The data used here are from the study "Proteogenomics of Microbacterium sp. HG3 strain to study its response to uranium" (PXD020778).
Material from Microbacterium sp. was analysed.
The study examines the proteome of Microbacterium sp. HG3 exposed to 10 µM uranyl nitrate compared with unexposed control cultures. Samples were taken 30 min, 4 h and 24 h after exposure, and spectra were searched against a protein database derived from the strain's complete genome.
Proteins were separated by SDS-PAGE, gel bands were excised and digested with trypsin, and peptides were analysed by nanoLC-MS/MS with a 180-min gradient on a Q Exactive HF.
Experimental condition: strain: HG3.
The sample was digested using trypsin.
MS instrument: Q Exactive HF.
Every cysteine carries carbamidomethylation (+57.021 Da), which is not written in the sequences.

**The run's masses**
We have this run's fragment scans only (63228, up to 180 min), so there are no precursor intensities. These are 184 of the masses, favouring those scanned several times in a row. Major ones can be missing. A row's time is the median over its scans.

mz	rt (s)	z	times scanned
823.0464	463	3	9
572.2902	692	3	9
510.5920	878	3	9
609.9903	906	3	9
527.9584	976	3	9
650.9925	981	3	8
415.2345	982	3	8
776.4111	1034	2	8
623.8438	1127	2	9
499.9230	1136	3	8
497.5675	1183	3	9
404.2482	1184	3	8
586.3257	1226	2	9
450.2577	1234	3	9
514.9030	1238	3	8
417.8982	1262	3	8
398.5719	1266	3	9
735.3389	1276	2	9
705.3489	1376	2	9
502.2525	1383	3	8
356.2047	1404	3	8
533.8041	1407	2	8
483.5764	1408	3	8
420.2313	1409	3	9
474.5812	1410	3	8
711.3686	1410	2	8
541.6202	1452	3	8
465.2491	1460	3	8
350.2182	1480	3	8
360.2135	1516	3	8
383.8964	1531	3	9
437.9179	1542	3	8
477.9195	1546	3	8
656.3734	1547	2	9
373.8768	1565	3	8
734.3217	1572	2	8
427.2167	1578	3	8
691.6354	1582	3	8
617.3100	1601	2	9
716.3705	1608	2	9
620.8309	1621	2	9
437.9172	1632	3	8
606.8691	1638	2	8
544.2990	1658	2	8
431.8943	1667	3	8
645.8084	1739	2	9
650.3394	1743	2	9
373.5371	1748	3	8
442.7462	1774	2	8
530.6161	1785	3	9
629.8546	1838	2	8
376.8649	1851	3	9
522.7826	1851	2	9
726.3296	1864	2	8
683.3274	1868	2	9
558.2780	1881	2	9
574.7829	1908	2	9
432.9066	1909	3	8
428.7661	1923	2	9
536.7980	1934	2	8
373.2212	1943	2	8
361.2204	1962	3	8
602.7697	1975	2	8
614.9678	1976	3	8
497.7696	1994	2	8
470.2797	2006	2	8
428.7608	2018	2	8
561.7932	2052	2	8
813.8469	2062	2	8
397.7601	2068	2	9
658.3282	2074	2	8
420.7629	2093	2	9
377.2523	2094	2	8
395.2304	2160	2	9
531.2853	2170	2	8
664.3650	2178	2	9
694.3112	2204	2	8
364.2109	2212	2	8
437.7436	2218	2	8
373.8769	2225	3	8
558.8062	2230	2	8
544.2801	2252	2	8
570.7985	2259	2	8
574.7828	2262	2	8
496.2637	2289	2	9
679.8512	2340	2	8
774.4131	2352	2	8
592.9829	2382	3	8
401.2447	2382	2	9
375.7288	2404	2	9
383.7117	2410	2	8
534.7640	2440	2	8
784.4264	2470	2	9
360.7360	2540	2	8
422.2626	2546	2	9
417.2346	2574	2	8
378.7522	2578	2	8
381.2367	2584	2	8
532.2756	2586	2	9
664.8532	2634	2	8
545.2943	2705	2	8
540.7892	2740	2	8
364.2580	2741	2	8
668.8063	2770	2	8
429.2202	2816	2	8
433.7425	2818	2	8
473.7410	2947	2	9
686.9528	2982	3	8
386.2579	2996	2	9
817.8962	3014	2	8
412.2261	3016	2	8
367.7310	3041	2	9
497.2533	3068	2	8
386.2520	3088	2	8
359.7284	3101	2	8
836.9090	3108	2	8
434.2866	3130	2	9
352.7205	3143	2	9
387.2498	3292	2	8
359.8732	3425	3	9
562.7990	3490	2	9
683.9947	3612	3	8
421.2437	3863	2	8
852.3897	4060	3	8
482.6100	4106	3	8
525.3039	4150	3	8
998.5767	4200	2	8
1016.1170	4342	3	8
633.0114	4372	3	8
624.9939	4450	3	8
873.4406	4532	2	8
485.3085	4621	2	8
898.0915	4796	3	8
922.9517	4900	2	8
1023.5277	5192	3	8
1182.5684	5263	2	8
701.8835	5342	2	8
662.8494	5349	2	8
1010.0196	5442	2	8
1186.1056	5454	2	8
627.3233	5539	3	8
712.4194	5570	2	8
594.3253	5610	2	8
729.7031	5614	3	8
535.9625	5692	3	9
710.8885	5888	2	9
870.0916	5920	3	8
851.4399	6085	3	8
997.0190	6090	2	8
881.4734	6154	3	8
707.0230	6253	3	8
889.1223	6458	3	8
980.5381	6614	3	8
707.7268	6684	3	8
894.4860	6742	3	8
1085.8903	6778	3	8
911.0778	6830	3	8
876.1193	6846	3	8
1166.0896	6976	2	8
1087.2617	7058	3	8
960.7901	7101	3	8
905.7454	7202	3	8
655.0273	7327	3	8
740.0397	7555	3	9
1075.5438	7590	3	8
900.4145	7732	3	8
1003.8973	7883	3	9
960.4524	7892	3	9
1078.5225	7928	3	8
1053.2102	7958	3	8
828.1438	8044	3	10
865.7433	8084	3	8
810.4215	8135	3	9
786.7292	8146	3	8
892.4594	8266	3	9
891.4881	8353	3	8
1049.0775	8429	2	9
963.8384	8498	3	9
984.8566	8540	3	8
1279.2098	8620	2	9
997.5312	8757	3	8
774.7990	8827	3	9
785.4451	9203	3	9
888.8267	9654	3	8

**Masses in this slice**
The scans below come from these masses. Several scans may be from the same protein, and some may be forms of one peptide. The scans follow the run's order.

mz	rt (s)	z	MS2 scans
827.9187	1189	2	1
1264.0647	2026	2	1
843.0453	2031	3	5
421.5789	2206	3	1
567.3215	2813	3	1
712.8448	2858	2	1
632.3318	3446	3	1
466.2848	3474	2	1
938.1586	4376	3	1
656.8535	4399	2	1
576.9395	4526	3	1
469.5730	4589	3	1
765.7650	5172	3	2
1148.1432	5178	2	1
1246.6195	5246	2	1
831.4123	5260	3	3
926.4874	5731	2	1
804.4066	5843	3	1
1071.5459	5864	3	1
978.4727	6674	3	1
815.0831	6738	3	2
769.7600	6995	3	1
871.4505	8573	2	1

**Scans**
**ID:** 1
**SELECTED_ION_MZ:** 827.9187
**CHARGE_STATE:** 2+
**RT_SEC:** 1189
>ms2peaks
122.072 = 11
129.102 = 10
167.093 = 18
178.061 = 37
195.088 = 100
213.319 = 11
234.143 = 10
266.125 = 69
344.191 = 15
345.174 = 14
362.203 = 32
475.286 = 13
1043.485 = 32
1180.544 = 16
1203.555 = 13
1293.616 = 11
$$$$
ID: WRDEAGLSQHLQSK
Match confidence: strong
Alternatives: none
Annotation: 129.102 = y1-H2O, 234.143 = y2, 344.191 = y3-H2O, 345.174 = y3-NH3, 362.203 = y3, 475.286 = y4, 1043.485 = b9, 1180.544 = b10, 1293.616 = b11

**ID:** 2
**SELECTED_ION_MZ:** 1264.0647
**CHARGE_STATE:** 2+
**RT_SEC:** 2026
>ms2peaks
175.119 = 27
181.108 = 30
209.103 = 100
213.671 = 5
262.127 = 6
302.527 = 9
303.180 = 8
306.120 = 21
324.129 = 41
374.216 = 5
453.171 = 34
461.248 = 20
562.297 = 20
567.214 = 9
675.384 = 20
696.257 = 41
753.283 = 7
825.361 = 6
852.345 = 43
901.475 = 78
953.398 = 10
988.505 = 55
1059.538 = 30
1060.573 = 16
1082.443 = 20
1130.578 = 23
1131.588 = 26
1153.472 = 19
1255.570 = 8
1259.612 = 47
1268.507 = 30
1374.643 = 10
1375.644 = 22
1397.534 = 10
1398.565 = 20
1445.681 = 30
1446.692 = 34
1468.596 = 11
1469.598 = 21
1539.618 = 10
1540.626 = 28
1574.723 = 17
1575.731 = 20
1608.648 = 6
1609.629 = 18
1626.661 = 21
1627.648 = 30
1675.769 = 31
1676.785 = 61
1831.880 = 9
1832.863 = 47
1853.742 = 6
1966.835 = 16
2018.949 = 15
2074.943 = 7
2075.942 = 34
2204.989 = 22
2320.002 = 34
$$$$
ID: HADEGGEGVTEADEAASPELTSAQR
Match confidence: very strong
Alternatives: none
Annotation: 175.119 = y1, 181.108 = a2, 209.103 = b2, 303.180 = y2, 306.120 = b3-H2O, 324.129 = b3, 374.216 = y3, 453.171 = b4, 461.248 = y4, 562.297 = y5, 567.214 = b6, 675.384 = y6, 696.257 = b7, 753.283 = b8, 852.345 = b9, 901.475 = y8, 953.398 = b10, 988.505 = y9, 1059.538 = y10, 1082.443 = b11, 1130.578 = y11, 1131.588 = y11 13C, 1153.472 = b12, 1255.570 = precursor-NH3++, 1259.612 = y12, 1268.507 = b13, 1374.643 = y13, 1397.534 = b14, 1445.681 = y14, 1446.692 = y14 13C, 1468.596 = b15, 1539.618 = b16, 1574.723 = y15, 1575.731 = y15 13C, 1608.648 = b17-H2O, 1626.661 = b17, 1675.769 = y16, 1676.785 = y16 13C, 1831.880 = y18, 2074.943 = y21

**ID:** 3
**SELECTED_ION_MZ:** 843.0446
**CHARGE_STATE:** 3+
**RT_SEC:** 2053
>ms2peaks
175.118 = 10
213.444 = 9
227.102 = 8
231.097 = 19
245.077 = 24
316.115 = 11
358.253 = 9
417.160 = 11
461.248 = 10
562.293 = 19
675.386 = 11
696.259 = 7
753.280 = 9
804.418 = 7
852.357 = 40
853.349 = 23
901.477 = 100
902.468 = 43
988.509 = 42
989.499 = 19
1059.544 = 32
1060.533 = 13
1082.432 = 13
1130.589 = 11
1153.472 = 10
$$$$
The same neutral mass as scan 2, at another charge and at about the same time. Recurring here: scan 2's y1, y4, y5, y6, y8, y9, y10 and y11.
ID: HADEGGEGVTEADEAASPELTSAQR
Match confidence: very strong
Alternatives: none
Annotation: 175.118 = y1, 227.102 = PE internal, 231.097 = TE internal, 245.077 = DE internal, 316.115 = ADE internal, 417.160 = TEAD internal, 461.248 = y4, 562.293 = y5, 675.386 = y6, 696.259 = b7, 753.280 = b8, 804.418 = y7, 852.357 = b9, 853.349 = b18-H2O++, 901.477 = y8, 988.509 = y9, 1059.544 = y10, 1082.432 = b11, 1130.589 = y11, 1153.472 = b12

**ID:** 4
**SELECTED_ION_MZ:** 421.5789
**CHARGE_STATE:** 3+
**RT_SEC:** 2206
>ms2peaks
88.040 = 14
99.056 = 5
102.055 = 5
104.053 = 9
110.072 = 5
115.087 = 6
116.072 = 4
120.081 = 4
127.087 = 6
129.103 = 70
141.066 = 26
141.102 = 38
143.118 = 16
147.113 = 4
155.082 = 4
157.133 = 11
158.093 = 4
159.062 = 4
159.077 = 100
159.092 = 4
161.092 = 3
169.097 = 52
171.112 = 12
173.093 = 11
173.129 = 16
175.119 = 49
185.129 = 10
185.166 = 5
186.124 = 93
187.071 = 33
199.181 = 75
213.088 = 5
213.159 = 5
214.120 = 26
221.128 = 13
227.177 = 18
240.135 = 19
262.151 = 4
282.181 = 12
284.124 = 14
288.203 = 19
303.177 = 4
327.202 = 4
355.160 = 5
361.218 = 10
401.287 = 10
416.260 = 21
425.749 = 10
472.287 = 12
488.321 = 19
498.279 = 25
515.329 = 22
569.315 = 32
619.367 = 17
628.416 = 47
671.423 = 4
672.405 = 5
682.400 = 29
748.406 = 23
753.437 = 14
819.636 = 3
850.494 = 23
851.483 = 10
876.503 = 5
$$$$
ID: LLADPALAHVSR
Match confidence: very strong
Alternatives: none
Annotation: 88.040 = D immonium, 110.072 = H immonium, 158.093 = y1-NH3, 175.119 = y1, 199.181 = a2, 227.177 = b2, 262.151 = y2, 282.181 = PAL internal, 284.124 = ADP internal, 355.160 = ADPA internal, 361.218 = y3, 425.749 = y8++, 498.279 = y4, 569.315 = y5, 682.400 = y6, 753.437 = y7, 850.494 = y8
Another precursor seems to contribute: NVLVIGAR [z=2] - 214.120 = b2, 303.177 = y3, 327.202 = b3, 416.260 = y4, 515.329 = y5, 628.416 = y6

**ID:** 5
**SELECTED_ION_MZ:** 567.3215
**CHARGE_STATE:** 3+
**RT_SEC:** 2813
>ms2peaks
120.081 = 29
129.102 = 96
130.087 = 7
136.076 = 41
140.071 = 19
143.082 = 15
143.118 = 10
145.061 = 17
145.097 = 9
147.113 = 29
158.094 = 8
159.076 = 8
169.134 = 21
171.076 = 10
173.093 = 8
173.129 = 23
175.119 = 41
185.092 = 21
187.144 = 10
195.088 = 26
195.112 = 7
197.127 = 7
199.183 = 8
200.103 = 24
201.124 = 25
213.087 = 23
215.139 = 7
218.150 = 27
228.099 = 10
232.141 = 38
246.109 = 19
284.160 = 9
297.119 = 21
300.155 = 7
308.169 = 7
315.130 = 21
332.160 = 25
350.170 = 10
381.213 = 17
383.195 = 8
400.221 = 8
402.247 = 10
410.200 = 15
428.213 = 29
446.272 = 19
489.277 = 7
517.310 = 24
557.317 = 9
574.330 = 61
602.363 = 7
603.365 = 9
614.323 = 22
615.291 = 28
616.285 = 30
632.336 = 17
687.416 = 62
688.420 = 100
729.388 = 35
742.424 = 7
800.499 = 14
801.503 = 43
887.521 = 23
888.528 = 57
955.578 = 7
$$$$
ID: LEGRKALITGGDSGIGR
Match confidence: weak
Alternatives: none
Annotation: 158.094 = y1-NH3, 175.119 = y1, 215.139 = a2, 232.141 = y2, 300.155 = b3, 402.247 = y4, 410.200 = y9++, 489.277 = y5

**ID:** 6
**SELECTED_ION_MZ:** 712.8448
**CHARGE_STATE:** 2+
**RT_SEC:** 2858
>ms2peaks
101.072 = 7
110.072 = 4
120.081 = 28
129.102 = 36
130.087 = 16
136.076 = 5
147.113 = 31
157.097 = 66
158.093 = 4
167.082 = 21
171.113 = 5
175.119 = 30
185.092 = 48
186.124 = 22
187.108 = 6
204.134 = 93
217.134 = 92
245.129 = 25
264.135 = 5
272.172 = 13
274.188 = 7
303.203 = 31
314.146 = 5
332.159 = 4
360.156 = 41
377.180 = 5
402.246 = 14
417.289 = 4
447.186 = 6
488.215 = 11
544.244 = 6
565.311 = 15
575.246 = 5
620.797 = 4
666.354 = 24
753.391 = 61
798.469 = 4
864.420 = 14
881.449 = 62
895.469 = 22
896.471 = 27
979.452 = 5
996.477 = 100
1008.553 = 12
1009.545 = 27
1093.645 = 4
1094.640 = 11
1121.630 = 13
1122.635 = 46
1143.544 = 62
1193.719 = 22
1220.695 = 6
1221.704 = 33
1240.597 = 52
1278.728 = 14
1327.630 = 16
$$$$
ID: PSPFDQSTYQVR
Match confidence: very strong
Alternatives: none
Annotation: 101.072 = Q immonium, 120.081 = F immonium, 136.076 = Y immonium, 157.097 = a2, 158.093 = y1-NH3, 167.082 = b2-H2O, 175.119 = y1, 185.092 = b2, 217.134 = PF-CO internal, 245.129 = PF internal, 264.135 = b3-H2O, 274.188 = y2, 332.159 = SPF internal, 360.156 = PFD internal, 402.246 = y3, 447.186 = SPFD internal, 488.215 = PFDQ internal, 544.244 = b5, 565.311 = y4, 575.246 = PFDQS internal, 620.797 = y10++, 666.354 = y5, 753.391 = y6, 864.420 = y7-NH3, 881.449 = y7, 979.452 = y8-NH3, 996.477 = y8, 1143.544 = y9, 1240.597 = y10, 1327.630 = y11
Another precursor seems to contribute: IGAEVRPGDILVGK [z=2] - 147.113 = y1, 171.113 = b2, 204.134 = y2, 303.203 = y3, 798.469 = y8, 895.469 = b9, 1008.553 = b10, 1121.630 = b11, 1220.695 = b12

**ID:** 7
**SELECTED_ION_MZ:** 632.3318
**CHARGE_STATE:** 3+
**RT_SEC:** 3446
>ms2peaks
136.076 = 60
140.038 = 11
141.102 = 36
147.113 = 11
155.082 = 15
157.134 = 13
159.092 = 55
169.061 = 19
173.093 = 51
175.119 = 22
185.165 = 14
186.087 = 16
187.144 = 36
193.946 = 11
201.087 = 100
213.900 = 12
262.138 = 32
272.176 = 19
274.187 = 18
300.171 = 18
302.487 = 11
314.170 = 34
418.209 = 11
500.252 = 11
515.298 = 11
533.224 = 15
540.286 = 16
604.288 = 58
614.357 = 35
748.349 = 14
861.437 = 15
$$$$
ID: AELWLGPQRDDVVSGPR
Match confidence: strong
Alternatives: none
Annotation: 155.082 = GP internal, 159.092 = W immonium, 173.093 = a2, 175.119 = y1, 201.087 = b2, 272.176 = y2, 300.171 = LW internal, 314.170 = b3, 500.252 = b4, 515.298 = y5, 614.357 = y6

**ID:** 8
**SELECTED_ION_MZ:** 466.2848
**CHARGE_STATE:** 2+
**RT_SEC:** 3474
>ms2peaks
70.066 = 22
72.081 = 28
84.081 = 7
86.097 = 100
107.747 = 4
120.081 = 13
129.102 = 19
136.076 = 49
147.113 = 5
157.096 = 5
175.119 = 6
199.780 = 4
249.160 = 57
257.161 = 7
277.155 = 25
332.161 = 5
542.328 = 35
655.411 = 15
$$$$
ID: LYLPGLQK
Match confidence: strong
Alternatives: none
Annotation: 70.066 = P immonium, 84.081 = K-NH3 immonium, 86.097 = L/I immonium, 129.102 = y1-H2O, 136.076 = Y immonium, 147.113 = y1, 249.160 = a2, 257.161 = y2-H2O, 277.155 = b2, 542.328 = y5, 655.411 = y6

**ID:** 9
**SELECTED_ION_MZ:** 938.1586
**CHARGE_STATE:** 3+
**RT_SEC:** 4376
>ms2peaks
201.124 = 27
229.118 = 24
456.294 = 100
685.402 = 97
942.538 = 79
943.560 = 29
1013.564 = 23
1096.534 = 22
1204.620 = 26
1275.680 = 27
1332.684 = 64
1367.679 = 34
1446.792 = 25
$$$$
ID: VESGARPAGDGVTVAIGFDAGTVTQPLAR
Match confidence: strong
Alternatives: none
Annotation: 201.124 = a2, 229.118 = b2, 456.294 = y4, 685.402 = y6, 942.538 = y9, 1013.564 = y10, 1096.534 = b12, 1275.680 = y12, 1332.684 = y13, 1367.679 = b15

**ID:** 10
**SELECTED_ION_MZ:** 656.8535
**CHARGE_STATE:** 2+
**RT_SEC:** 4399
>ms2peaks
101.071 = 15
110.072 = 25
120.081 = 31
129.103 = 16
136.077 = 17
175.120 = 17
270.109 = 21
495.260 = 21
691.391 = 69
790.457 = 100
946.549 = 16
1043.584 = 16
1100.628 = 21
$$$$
ID: PDGPGVVGVVFGGR
Match confidence: strong
Alternatives: none
Annotation: 120.081 = F immonium, 175.120 = y1, 270.109 = b3, 691.391 = y7, 790.457 = y8, 946.549 = y10, 1100.628 = y12

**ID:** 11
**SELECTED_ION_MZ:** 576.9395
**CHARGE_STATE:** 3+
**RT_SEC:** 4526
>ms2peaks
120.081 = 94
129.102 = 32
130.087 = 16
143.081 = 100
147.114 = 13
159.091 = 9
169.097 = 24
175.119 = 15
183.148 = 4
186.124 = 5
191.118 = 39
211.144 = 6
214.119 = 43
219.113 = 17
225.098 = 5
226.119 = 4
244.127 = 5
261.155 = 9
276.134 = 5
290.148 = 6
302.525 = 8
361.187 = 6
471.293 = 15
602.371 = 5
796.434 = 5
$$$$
ID: no peptide assigned

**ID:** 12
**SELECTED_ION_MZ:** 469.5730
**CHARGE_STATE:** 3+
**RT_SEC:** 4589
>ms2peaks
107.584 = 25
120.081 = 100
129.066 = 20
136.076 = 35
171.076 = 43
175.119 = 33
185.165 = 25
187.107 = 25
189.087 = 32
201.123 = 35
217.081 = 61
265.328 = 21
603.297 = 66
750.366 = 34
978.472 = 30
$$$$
ID: TDVIDLFYQHR
Match confidence: weak
Alternatives: TDVLDLFYQHR (weak)
Annotation for the first candidate: 120.081 = F immonium, 136.076 = Y immonium, 175.119 = y1, 189.087 = a2, 217.081 = b2, 603.297 = y4, 750.366 = y5, 978.472 = y7

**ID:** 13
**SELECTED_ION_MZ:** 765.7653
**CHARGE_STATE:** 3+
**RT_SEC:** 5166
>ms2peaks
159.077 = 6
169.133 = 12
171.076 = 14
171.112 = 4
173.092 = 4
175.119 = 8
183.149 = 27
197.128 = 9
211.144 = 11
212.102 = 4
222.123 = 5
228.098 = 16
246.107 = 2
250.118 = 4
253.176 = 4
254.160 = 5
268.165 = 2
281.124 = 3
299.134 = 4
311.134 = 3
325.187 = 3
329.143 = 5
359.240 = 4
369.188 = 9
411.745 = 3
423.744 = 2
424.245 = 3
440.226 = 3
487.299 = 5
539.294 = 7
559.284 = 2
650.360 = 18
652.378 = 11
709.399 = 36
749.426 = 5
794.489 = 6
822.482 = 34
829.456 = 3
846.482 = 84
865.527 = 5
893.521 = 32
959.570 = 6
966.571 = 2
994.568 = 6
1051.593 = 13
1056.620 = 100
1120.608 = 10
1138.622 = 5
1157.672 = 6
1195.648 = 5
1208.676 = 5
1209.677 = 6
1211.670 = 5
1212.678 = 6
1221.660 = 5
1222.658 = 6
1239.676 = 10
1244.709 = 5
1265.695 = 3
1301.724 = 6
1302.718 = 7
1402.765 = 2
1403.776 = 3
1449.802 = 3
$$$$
ID: RPDAVLGLATGSTPLPVYQALR
Match confidence: very strong
Alternatives: none
Annotation: 159.077 = TG internal, 169.133 = PV-CO internal, 171.112 = AV internal, 173.092 = AT internal, 175.119 = y1, 183.149 = PL-CO internal, 197.128 = PV internal, 211.144 = PL internal, 212.102 = b4-NH3++, 228.098 = TGS-H2O internal, 246.107 = TGS internal, 254.160 = b2, 359.240 = y3, 369.188 = b3, 411.745 = b8++, 423.744 = y7++, 440.226 = b4, 487.299 = y4, 539.294 = b5, 559.284 = PVYQA internal, 650.360 = y5, 652.378 = b6, 709.399 = b7, 749.426 = y6, 794.489 = a8, 822.482 = b8, 829.456 = y7-NH3, 846.482 = y7, 865.527 = a9, 893.521 = b9, 959.570 = y8, 966.571 = a10, 994.568 = b10, 1051.593 = b11, 1056.620 = y9, 1120.608 = b12-H2O, 1138.622 = b12, 1157.672 = y10, 1211.670 = a13, 1212.678 = a13 13C, 1221.660 = b13-H2O, 1222.658 = b13-NH3, 1239.676 = b13, 1244.709 = y11, 1301.724 = y12, 1302.718 = y12 13C, 1402.765 = y13, 1403.776 = y13 13C, 1449.802 = b15

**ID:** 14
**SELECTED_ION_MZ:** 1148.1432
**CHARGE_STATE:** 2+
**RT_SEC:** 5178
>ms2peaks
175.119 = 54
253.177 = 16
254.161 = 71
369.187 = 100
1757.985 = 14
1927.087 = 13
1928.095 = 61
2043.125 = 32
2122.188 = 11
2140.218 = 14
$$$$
Same neutral mass as scan 13, in a different charge state and at about the same time. Shared peaks include that scan's b2, b3 and y1.
ID: RPDAVLGLATGSTPLPVYQALR
Match confidence: weak
Alternatives: none
Annotation: 175.119 = y1, 254.161 = b2, 369.187 = b3, 1927.087 = y19, 2122.188 = y21-NH3

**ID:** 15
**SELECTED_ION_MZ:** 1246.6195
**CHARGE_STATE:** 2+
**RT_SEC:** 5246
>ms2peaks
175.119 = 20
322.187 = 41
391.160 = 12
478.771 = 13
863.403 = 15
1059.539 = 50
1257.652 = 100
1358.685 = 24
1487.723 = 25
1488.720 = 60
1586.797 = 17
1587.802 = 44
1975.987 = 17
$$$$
ID: IAFGEGPSFVETPTPVGHAFEFR
Match confidence: strong
Alternatives: none
Annotation: 175.119 = y1, 322.187 = y2, 391.160 = FGEG internal, 863.403 = y7, 1059.539 = y9, 1257.652 = y11, 1358.685 = y12, 1487.723 = y13, 1586.797 = y14

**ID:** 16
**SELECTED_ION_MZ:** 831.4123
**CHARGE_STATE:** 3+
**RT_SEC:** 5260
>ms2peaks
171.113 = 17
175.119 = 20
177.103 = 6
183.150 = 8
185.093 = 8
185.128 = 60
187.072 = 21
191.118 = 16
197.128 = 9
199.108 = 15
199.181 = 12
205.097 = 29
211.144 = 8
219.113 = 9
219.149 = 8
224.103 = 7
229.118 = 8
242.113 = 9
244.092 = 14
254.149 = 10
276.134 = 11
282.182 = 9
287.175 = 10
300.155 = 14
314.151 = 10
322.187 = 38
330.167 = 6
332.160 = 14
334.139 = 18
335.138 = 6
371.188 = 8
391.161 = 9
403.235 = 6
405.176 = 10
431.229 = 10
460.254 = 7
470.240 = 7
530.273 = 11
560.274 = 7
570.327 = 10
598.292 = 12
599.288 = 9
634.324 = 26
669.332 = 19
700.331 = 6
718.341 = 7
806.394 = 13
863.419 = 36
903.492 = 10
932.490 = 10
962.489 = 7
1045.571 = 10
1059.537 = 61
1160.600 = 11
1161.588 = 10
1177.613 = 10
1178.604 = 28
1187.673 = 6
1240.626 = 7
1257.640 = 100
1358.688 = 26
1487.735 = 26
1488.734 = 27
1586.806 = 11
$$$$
The same neutral mass as scan 15, in a different charge state and at about the same time. The peaks in common include scan 15's y1, y2, y7, y9, y11, y12, y13 and y14.
ID: IAFGEGPSFVETPTPVGHAFEFR
Match confidence: very strong
Alternatives: none
Annotation: 171.113 = TP-CO internal, 175.119 = y1, 177.103 = FG-CO internal, 185.093 = PS internal, 185.128 = b2, 187.072 = GE internal, 191.118 = AF-CO internal, 197.128 = PV internal, 199.108 = TP internal, 205.097 = FG internal, 219.113 = AF internal, 224.103 = GPS-H2O internal, 229.118 = VE internal, 242.113 = GPS internal, 244.092 = GEG internal, 254.149 = PVG internal, 276.134 = AFG internal, 300.155 = TPT internal, 314.151 = PSF-H2O internal, 322.187 = y2, 330.167 = VET internal, 332.160 = PSF internal, 334.139 = FGE internal, 391.161 = FGEG internal, 405.176 = AFGE internal, 431.229 = PSFV internal, 530.273 = y9++, 560.274 = PSFVE internal, 598.292 = y4, 669.332 = y5, 806.394 = y6, 863.419 = y7, 962.489 = y8, 1059.537 = y9, 1160.600 = y10, 1240.626 = y11-NH3, 1257.640 = y11, 1358.688 = y12, 1487.735 = y13, 1488.734 = y13 13C, 1586.806 = y14

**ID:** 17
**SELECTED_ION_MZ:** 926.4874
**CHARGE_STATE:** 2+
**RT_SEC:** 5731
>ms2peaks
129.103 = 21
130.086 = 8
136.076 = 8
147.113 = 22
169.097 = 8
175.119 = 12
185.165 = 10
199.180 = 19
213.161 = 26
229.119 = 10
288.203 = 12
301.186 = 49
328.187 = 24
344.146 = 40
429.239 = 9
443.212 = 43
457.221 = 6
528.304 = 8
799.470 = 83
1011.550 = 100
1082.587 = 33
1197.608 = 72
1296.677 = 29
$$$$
ID: VLDDLVDAPDPLTAEIR
Match confidence: very strong
Alternatives: none
Annotation: 169.097 = AP internal, 175.119 = y1, 185.165 = a2, 213.161 = b2, 229.119 = LD internal, 288.203 = y2, 328.187 = b3, 344.146 = LDD internal, 443.212 = b4, 799.470 = y7, 1011.550 = y9, 1082.587 = y10, 1197.608 = y11, 1296.677 = y12

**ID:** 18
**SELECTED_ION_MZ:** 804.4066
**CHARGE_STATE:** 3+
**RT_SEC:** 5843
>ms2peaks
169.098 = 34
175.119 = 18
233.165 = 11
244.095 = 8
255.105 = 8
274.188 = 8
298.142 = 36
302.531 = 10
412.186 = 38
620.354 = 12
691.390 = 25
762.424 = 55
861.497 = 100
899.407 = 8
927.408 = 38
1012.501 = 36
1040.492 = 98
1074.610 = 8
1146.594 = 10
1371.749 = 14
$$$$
ID: FREMEYAIPAENVVAAFQAVR
Match confidence: strong
Alternatives: none
Annotation: 169.098 = PA internal, 175.119 = y1, 244.095 = EN internal, 274.188 = y2, 298.142 = PAE internal, 412.186 = PAEN internal, 620.354 = y5, 691.390 = y6, 762.424 = y7, 861.497 = y8, 899.407 = a7, 927.408 = b7, 1012.501 = a8, 1040.492 = b8, 1074.610 = y10, 1371.749 = y13

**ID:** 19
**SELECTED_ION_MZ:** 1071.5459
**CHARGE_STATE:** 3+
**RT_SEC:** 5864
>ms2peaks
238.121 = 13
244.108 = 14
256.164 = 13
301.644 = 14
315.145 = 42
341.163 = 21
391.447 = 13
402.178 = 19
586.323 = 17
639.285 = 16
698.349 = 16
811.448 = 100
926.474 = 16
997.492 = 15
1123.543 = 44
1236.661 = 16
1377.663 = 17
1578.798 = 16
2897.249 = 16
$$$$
ID: AGWSGPTPLGTLEYVDRETLAADLGTVHER with an M+1 precursor
Match confidence: weak
Alternatives: none
Annotation: 244.108 = GW internal, 256.164 = LAA internal, 315.145 = b3, 341.163 = y6-NH3++, 402.178 = b4, 639.285 = b7-H2O, 698.349 = y6, 811.448 = y7, 926.474 = y8, 997.492 = y9, 1377.663 = b27-NH3++

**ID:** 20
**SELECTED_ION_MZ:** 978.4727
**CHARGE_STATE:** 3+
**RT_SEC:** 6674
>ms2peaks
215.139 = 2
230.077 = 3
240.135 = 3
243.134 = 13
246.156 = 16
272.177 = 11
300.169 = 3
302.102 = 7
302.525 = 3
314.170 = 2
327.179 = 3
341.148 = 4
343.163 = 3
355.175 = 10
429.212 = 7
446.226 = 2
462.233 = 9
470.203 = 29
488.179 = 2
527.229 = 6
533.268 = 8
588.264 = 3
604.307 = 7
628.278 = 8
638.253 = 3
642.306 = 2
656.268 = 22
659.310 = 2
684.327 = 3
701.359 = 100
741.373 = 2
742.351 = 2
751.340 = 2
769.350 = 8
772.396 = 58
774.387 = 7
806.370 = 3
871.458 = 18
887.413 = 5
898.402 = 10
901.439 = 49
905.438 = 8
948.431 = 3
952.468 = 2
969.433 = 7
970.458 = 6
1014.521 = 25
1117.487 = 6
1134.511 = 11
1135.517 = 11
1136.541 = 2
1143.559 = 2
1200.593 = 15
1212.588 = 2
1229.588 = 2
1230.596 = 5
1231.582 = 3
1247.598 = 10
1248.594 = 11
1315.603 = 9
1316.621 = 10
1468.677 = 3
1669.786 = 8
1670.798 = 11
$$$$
ID: WIETEFVNDIPAWDGELEAPTAAEAR with an M+3 precursor
Match confidence: moderate
Alternatives: none
Annotation: 246.156 = y2, 272.177 = a2, 300.169 = b2, 429.212 = b3, 659.310 = b5, 806.370 = b6, 887.413 = b7-H2O, 905.438 = b7, 1117.487 = b9-NH3, 1134.511 = b9, 1135.517 = b9 13C, 1136.541 = y21++, 1229.588 = b10-H2O, 1230.596 = b10-H2O 13C, 1247.598 = b10, 1248.594 = b10 13C

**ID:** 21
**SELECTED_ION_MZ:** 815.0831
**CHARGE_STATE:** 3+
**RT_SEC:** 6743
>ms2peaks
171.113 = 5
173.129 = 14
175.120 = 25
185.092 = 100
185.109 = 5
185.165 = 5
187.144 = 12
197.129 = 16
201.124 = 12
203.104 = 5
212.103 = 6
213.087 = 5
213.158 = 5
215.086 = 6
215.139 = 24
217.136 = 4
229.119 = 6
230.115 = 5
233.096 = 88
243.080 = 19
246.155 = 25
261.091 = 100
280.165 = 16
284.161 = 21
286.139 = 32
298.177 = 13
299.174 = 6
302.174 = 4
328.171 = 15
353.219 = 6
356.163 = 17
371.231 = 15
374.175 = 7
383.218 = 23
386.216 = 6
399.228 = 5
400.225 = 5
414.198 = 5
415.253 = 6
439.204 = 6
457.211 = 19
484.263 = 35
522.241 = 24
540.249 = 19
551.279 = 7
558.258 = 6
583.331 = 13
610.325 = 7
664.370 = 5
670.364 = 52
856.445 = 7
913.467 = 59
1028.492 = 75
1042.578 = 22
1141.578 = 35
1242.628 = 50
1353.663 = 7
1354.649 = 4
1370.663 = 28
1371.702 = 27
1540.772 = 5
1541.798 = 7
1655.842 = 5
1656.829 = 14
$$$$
ID: EMITTVLDGLQTIDGWSVTHAR
Match confidence: very strong
Alternatives: none
Annotation: 171.113 = GL internal, 173.129 = TV-CO internal, 175.120 = y1, 185.092 = TT-H2O internal, 185.165 = VL-CO internal, 187.144 = IT-CO internal, 197.129 = IT-H2O internal, 201.124 = TV internal, 203.104 = TT internal, 212.103 = QT-H2O internal, 213.158 = VL internal, 215.139 = IT internal, 229.119 = LD internal, 230.115 = QT internal, 233.096 = a2, 243.080 = b2-H2O, 246.155 = y2, 261.091 = b2, 284.161 = TTV-H2O internal, 286.139 = LDG internal, 299.174 = GLQ internal, 302.174 = TTV internal, 356.163 = b3-H2O, 374.175 = b3, 383.218 = y3, 399.228 = LDGL internal, 414.198 = DGLQ internal, 415.253 = ITTV internal, 457.211 = b4-H2O, 484.263 = y4, 558.258 = b5-H2O, 583.331 = y5, 670.364 = y6, 856.445 = y7, 913.467 = y8, 1028.492 = y9, 1141.578 = y10, 1242.628 = y11, 1353.663 = y12-NH3, 1540.772 = y14

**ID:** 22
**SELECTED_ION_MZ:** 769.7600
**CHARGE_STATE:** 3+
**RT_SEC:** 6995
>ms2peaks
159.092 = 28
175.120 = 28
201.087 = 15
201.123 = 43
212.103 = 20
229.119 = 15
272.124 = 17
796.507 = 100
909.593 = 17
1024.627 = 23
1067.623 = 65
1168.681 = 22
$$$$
ID: VTWLNEQVEALDLPNVVVLR
Match confidence: strong
Alternatives: none
Annotation: 159.092 = W immonium, 175.120 = y1, 201.087 = EA internal, 201.123 = b2, 212.103 = PN internal, 229.119 = VE internal, 796.507 = y7, 909.593 = y8, 1024.627 = y9

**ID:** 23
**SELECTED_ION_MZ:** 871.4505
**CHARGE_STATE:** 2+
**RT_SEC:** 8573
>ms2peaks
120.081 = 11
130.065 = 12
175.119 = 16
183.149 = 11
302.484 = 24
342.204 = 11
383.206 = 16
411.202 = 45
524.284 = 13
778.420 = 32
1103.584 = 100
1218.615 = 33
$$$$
ID: [Gln->pyro-Glu]-QWIIDPIDGTANFLR
Match confidence: strong
Alternatives: none
Annotation: 120.081 = F immonium, 175.119 = y1, 342.204 = IID internal, 383.206 = a3, 411.202 = b3, 524.284 = b4, 778.420 = y7, 1103.584 = y10, 1218.615 = y11

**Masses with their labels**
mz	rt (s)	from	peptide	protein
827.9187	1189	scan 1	WRDEAGLSQHLQSK	-
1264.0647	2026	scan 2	HADEGGEGVTEADEAASPELTSAQR	-
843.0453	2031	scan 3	HADEGGEGVTEADEAASPELTSAQR	-
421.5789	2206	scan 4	LLADPALAHVSR	-
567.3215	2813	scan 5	LEGRKALITGGDSGIGR (only a guess)	-
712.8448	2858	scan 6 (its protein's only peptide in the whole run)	PSPFDQSTYQVR	Probable 2-phosphosulfolactate phosphatase (A0AAD3X168) (rests on one peptide)
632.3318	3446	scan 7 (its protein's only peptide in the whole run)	AELWLGPQRDDVVSGPR	Putative 3-methyladenine DNA glycosylase (A0A4Y4B648) (rests on one peptide)
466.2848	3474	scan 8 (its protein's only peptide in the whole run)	LYLPGLQK	Oxidoreductase (A0A147EYB7) (rests on one peptide)
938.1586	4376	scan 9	VESGARPAGDGVTVAIGFDAGTVTQPLAR	-
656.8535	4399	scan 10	PDGPGVVGVVFGGR	-
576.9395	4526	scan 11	unknown	-
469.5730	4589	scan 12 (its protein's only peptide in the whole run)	TDVIDLFYQHR (I or L uncertain)	Aldo/keto reductase (A0AAD3X252) (rests on one peptide)
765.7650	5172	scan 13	RPDAVLGLATGSTPLPVYQALR	nagB
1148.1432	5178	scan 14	RPDAVLGLATGSTPLPVYQALR (uncertain)	nagB, if the peptide is right
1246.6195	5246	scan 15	IAFGEGPSFVETPTPVGHAFEFR	-
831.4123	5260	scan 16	IAFGEGPSFVETPTPVGHAFEFR	-
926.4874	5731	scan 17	VLDDLVDAPDPLTAEIR	-
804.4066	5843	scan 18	FREMEYAIPAENVVAAFQAVR	-
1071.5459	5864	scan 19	AGWSGPTPLGTLEYVDRETLAADLGTVHER with an M+1 precursor (uncertain)	-
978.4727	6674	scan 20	WIETEFVNDIPAWDGELEAPTAAEAR with an M+3 precursor (uncertain)	-
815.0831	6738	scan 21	EMITTVLDGLQTIDGWSVTHAR	-
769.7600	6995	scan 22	VTWLNEQVEALDLPNVVVLR	-
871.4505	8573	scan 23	[Gln->pyro-Glu]-QWIIDPIDGTANFLR	Histidinol-phosphatase (A0AAJ5SGY7)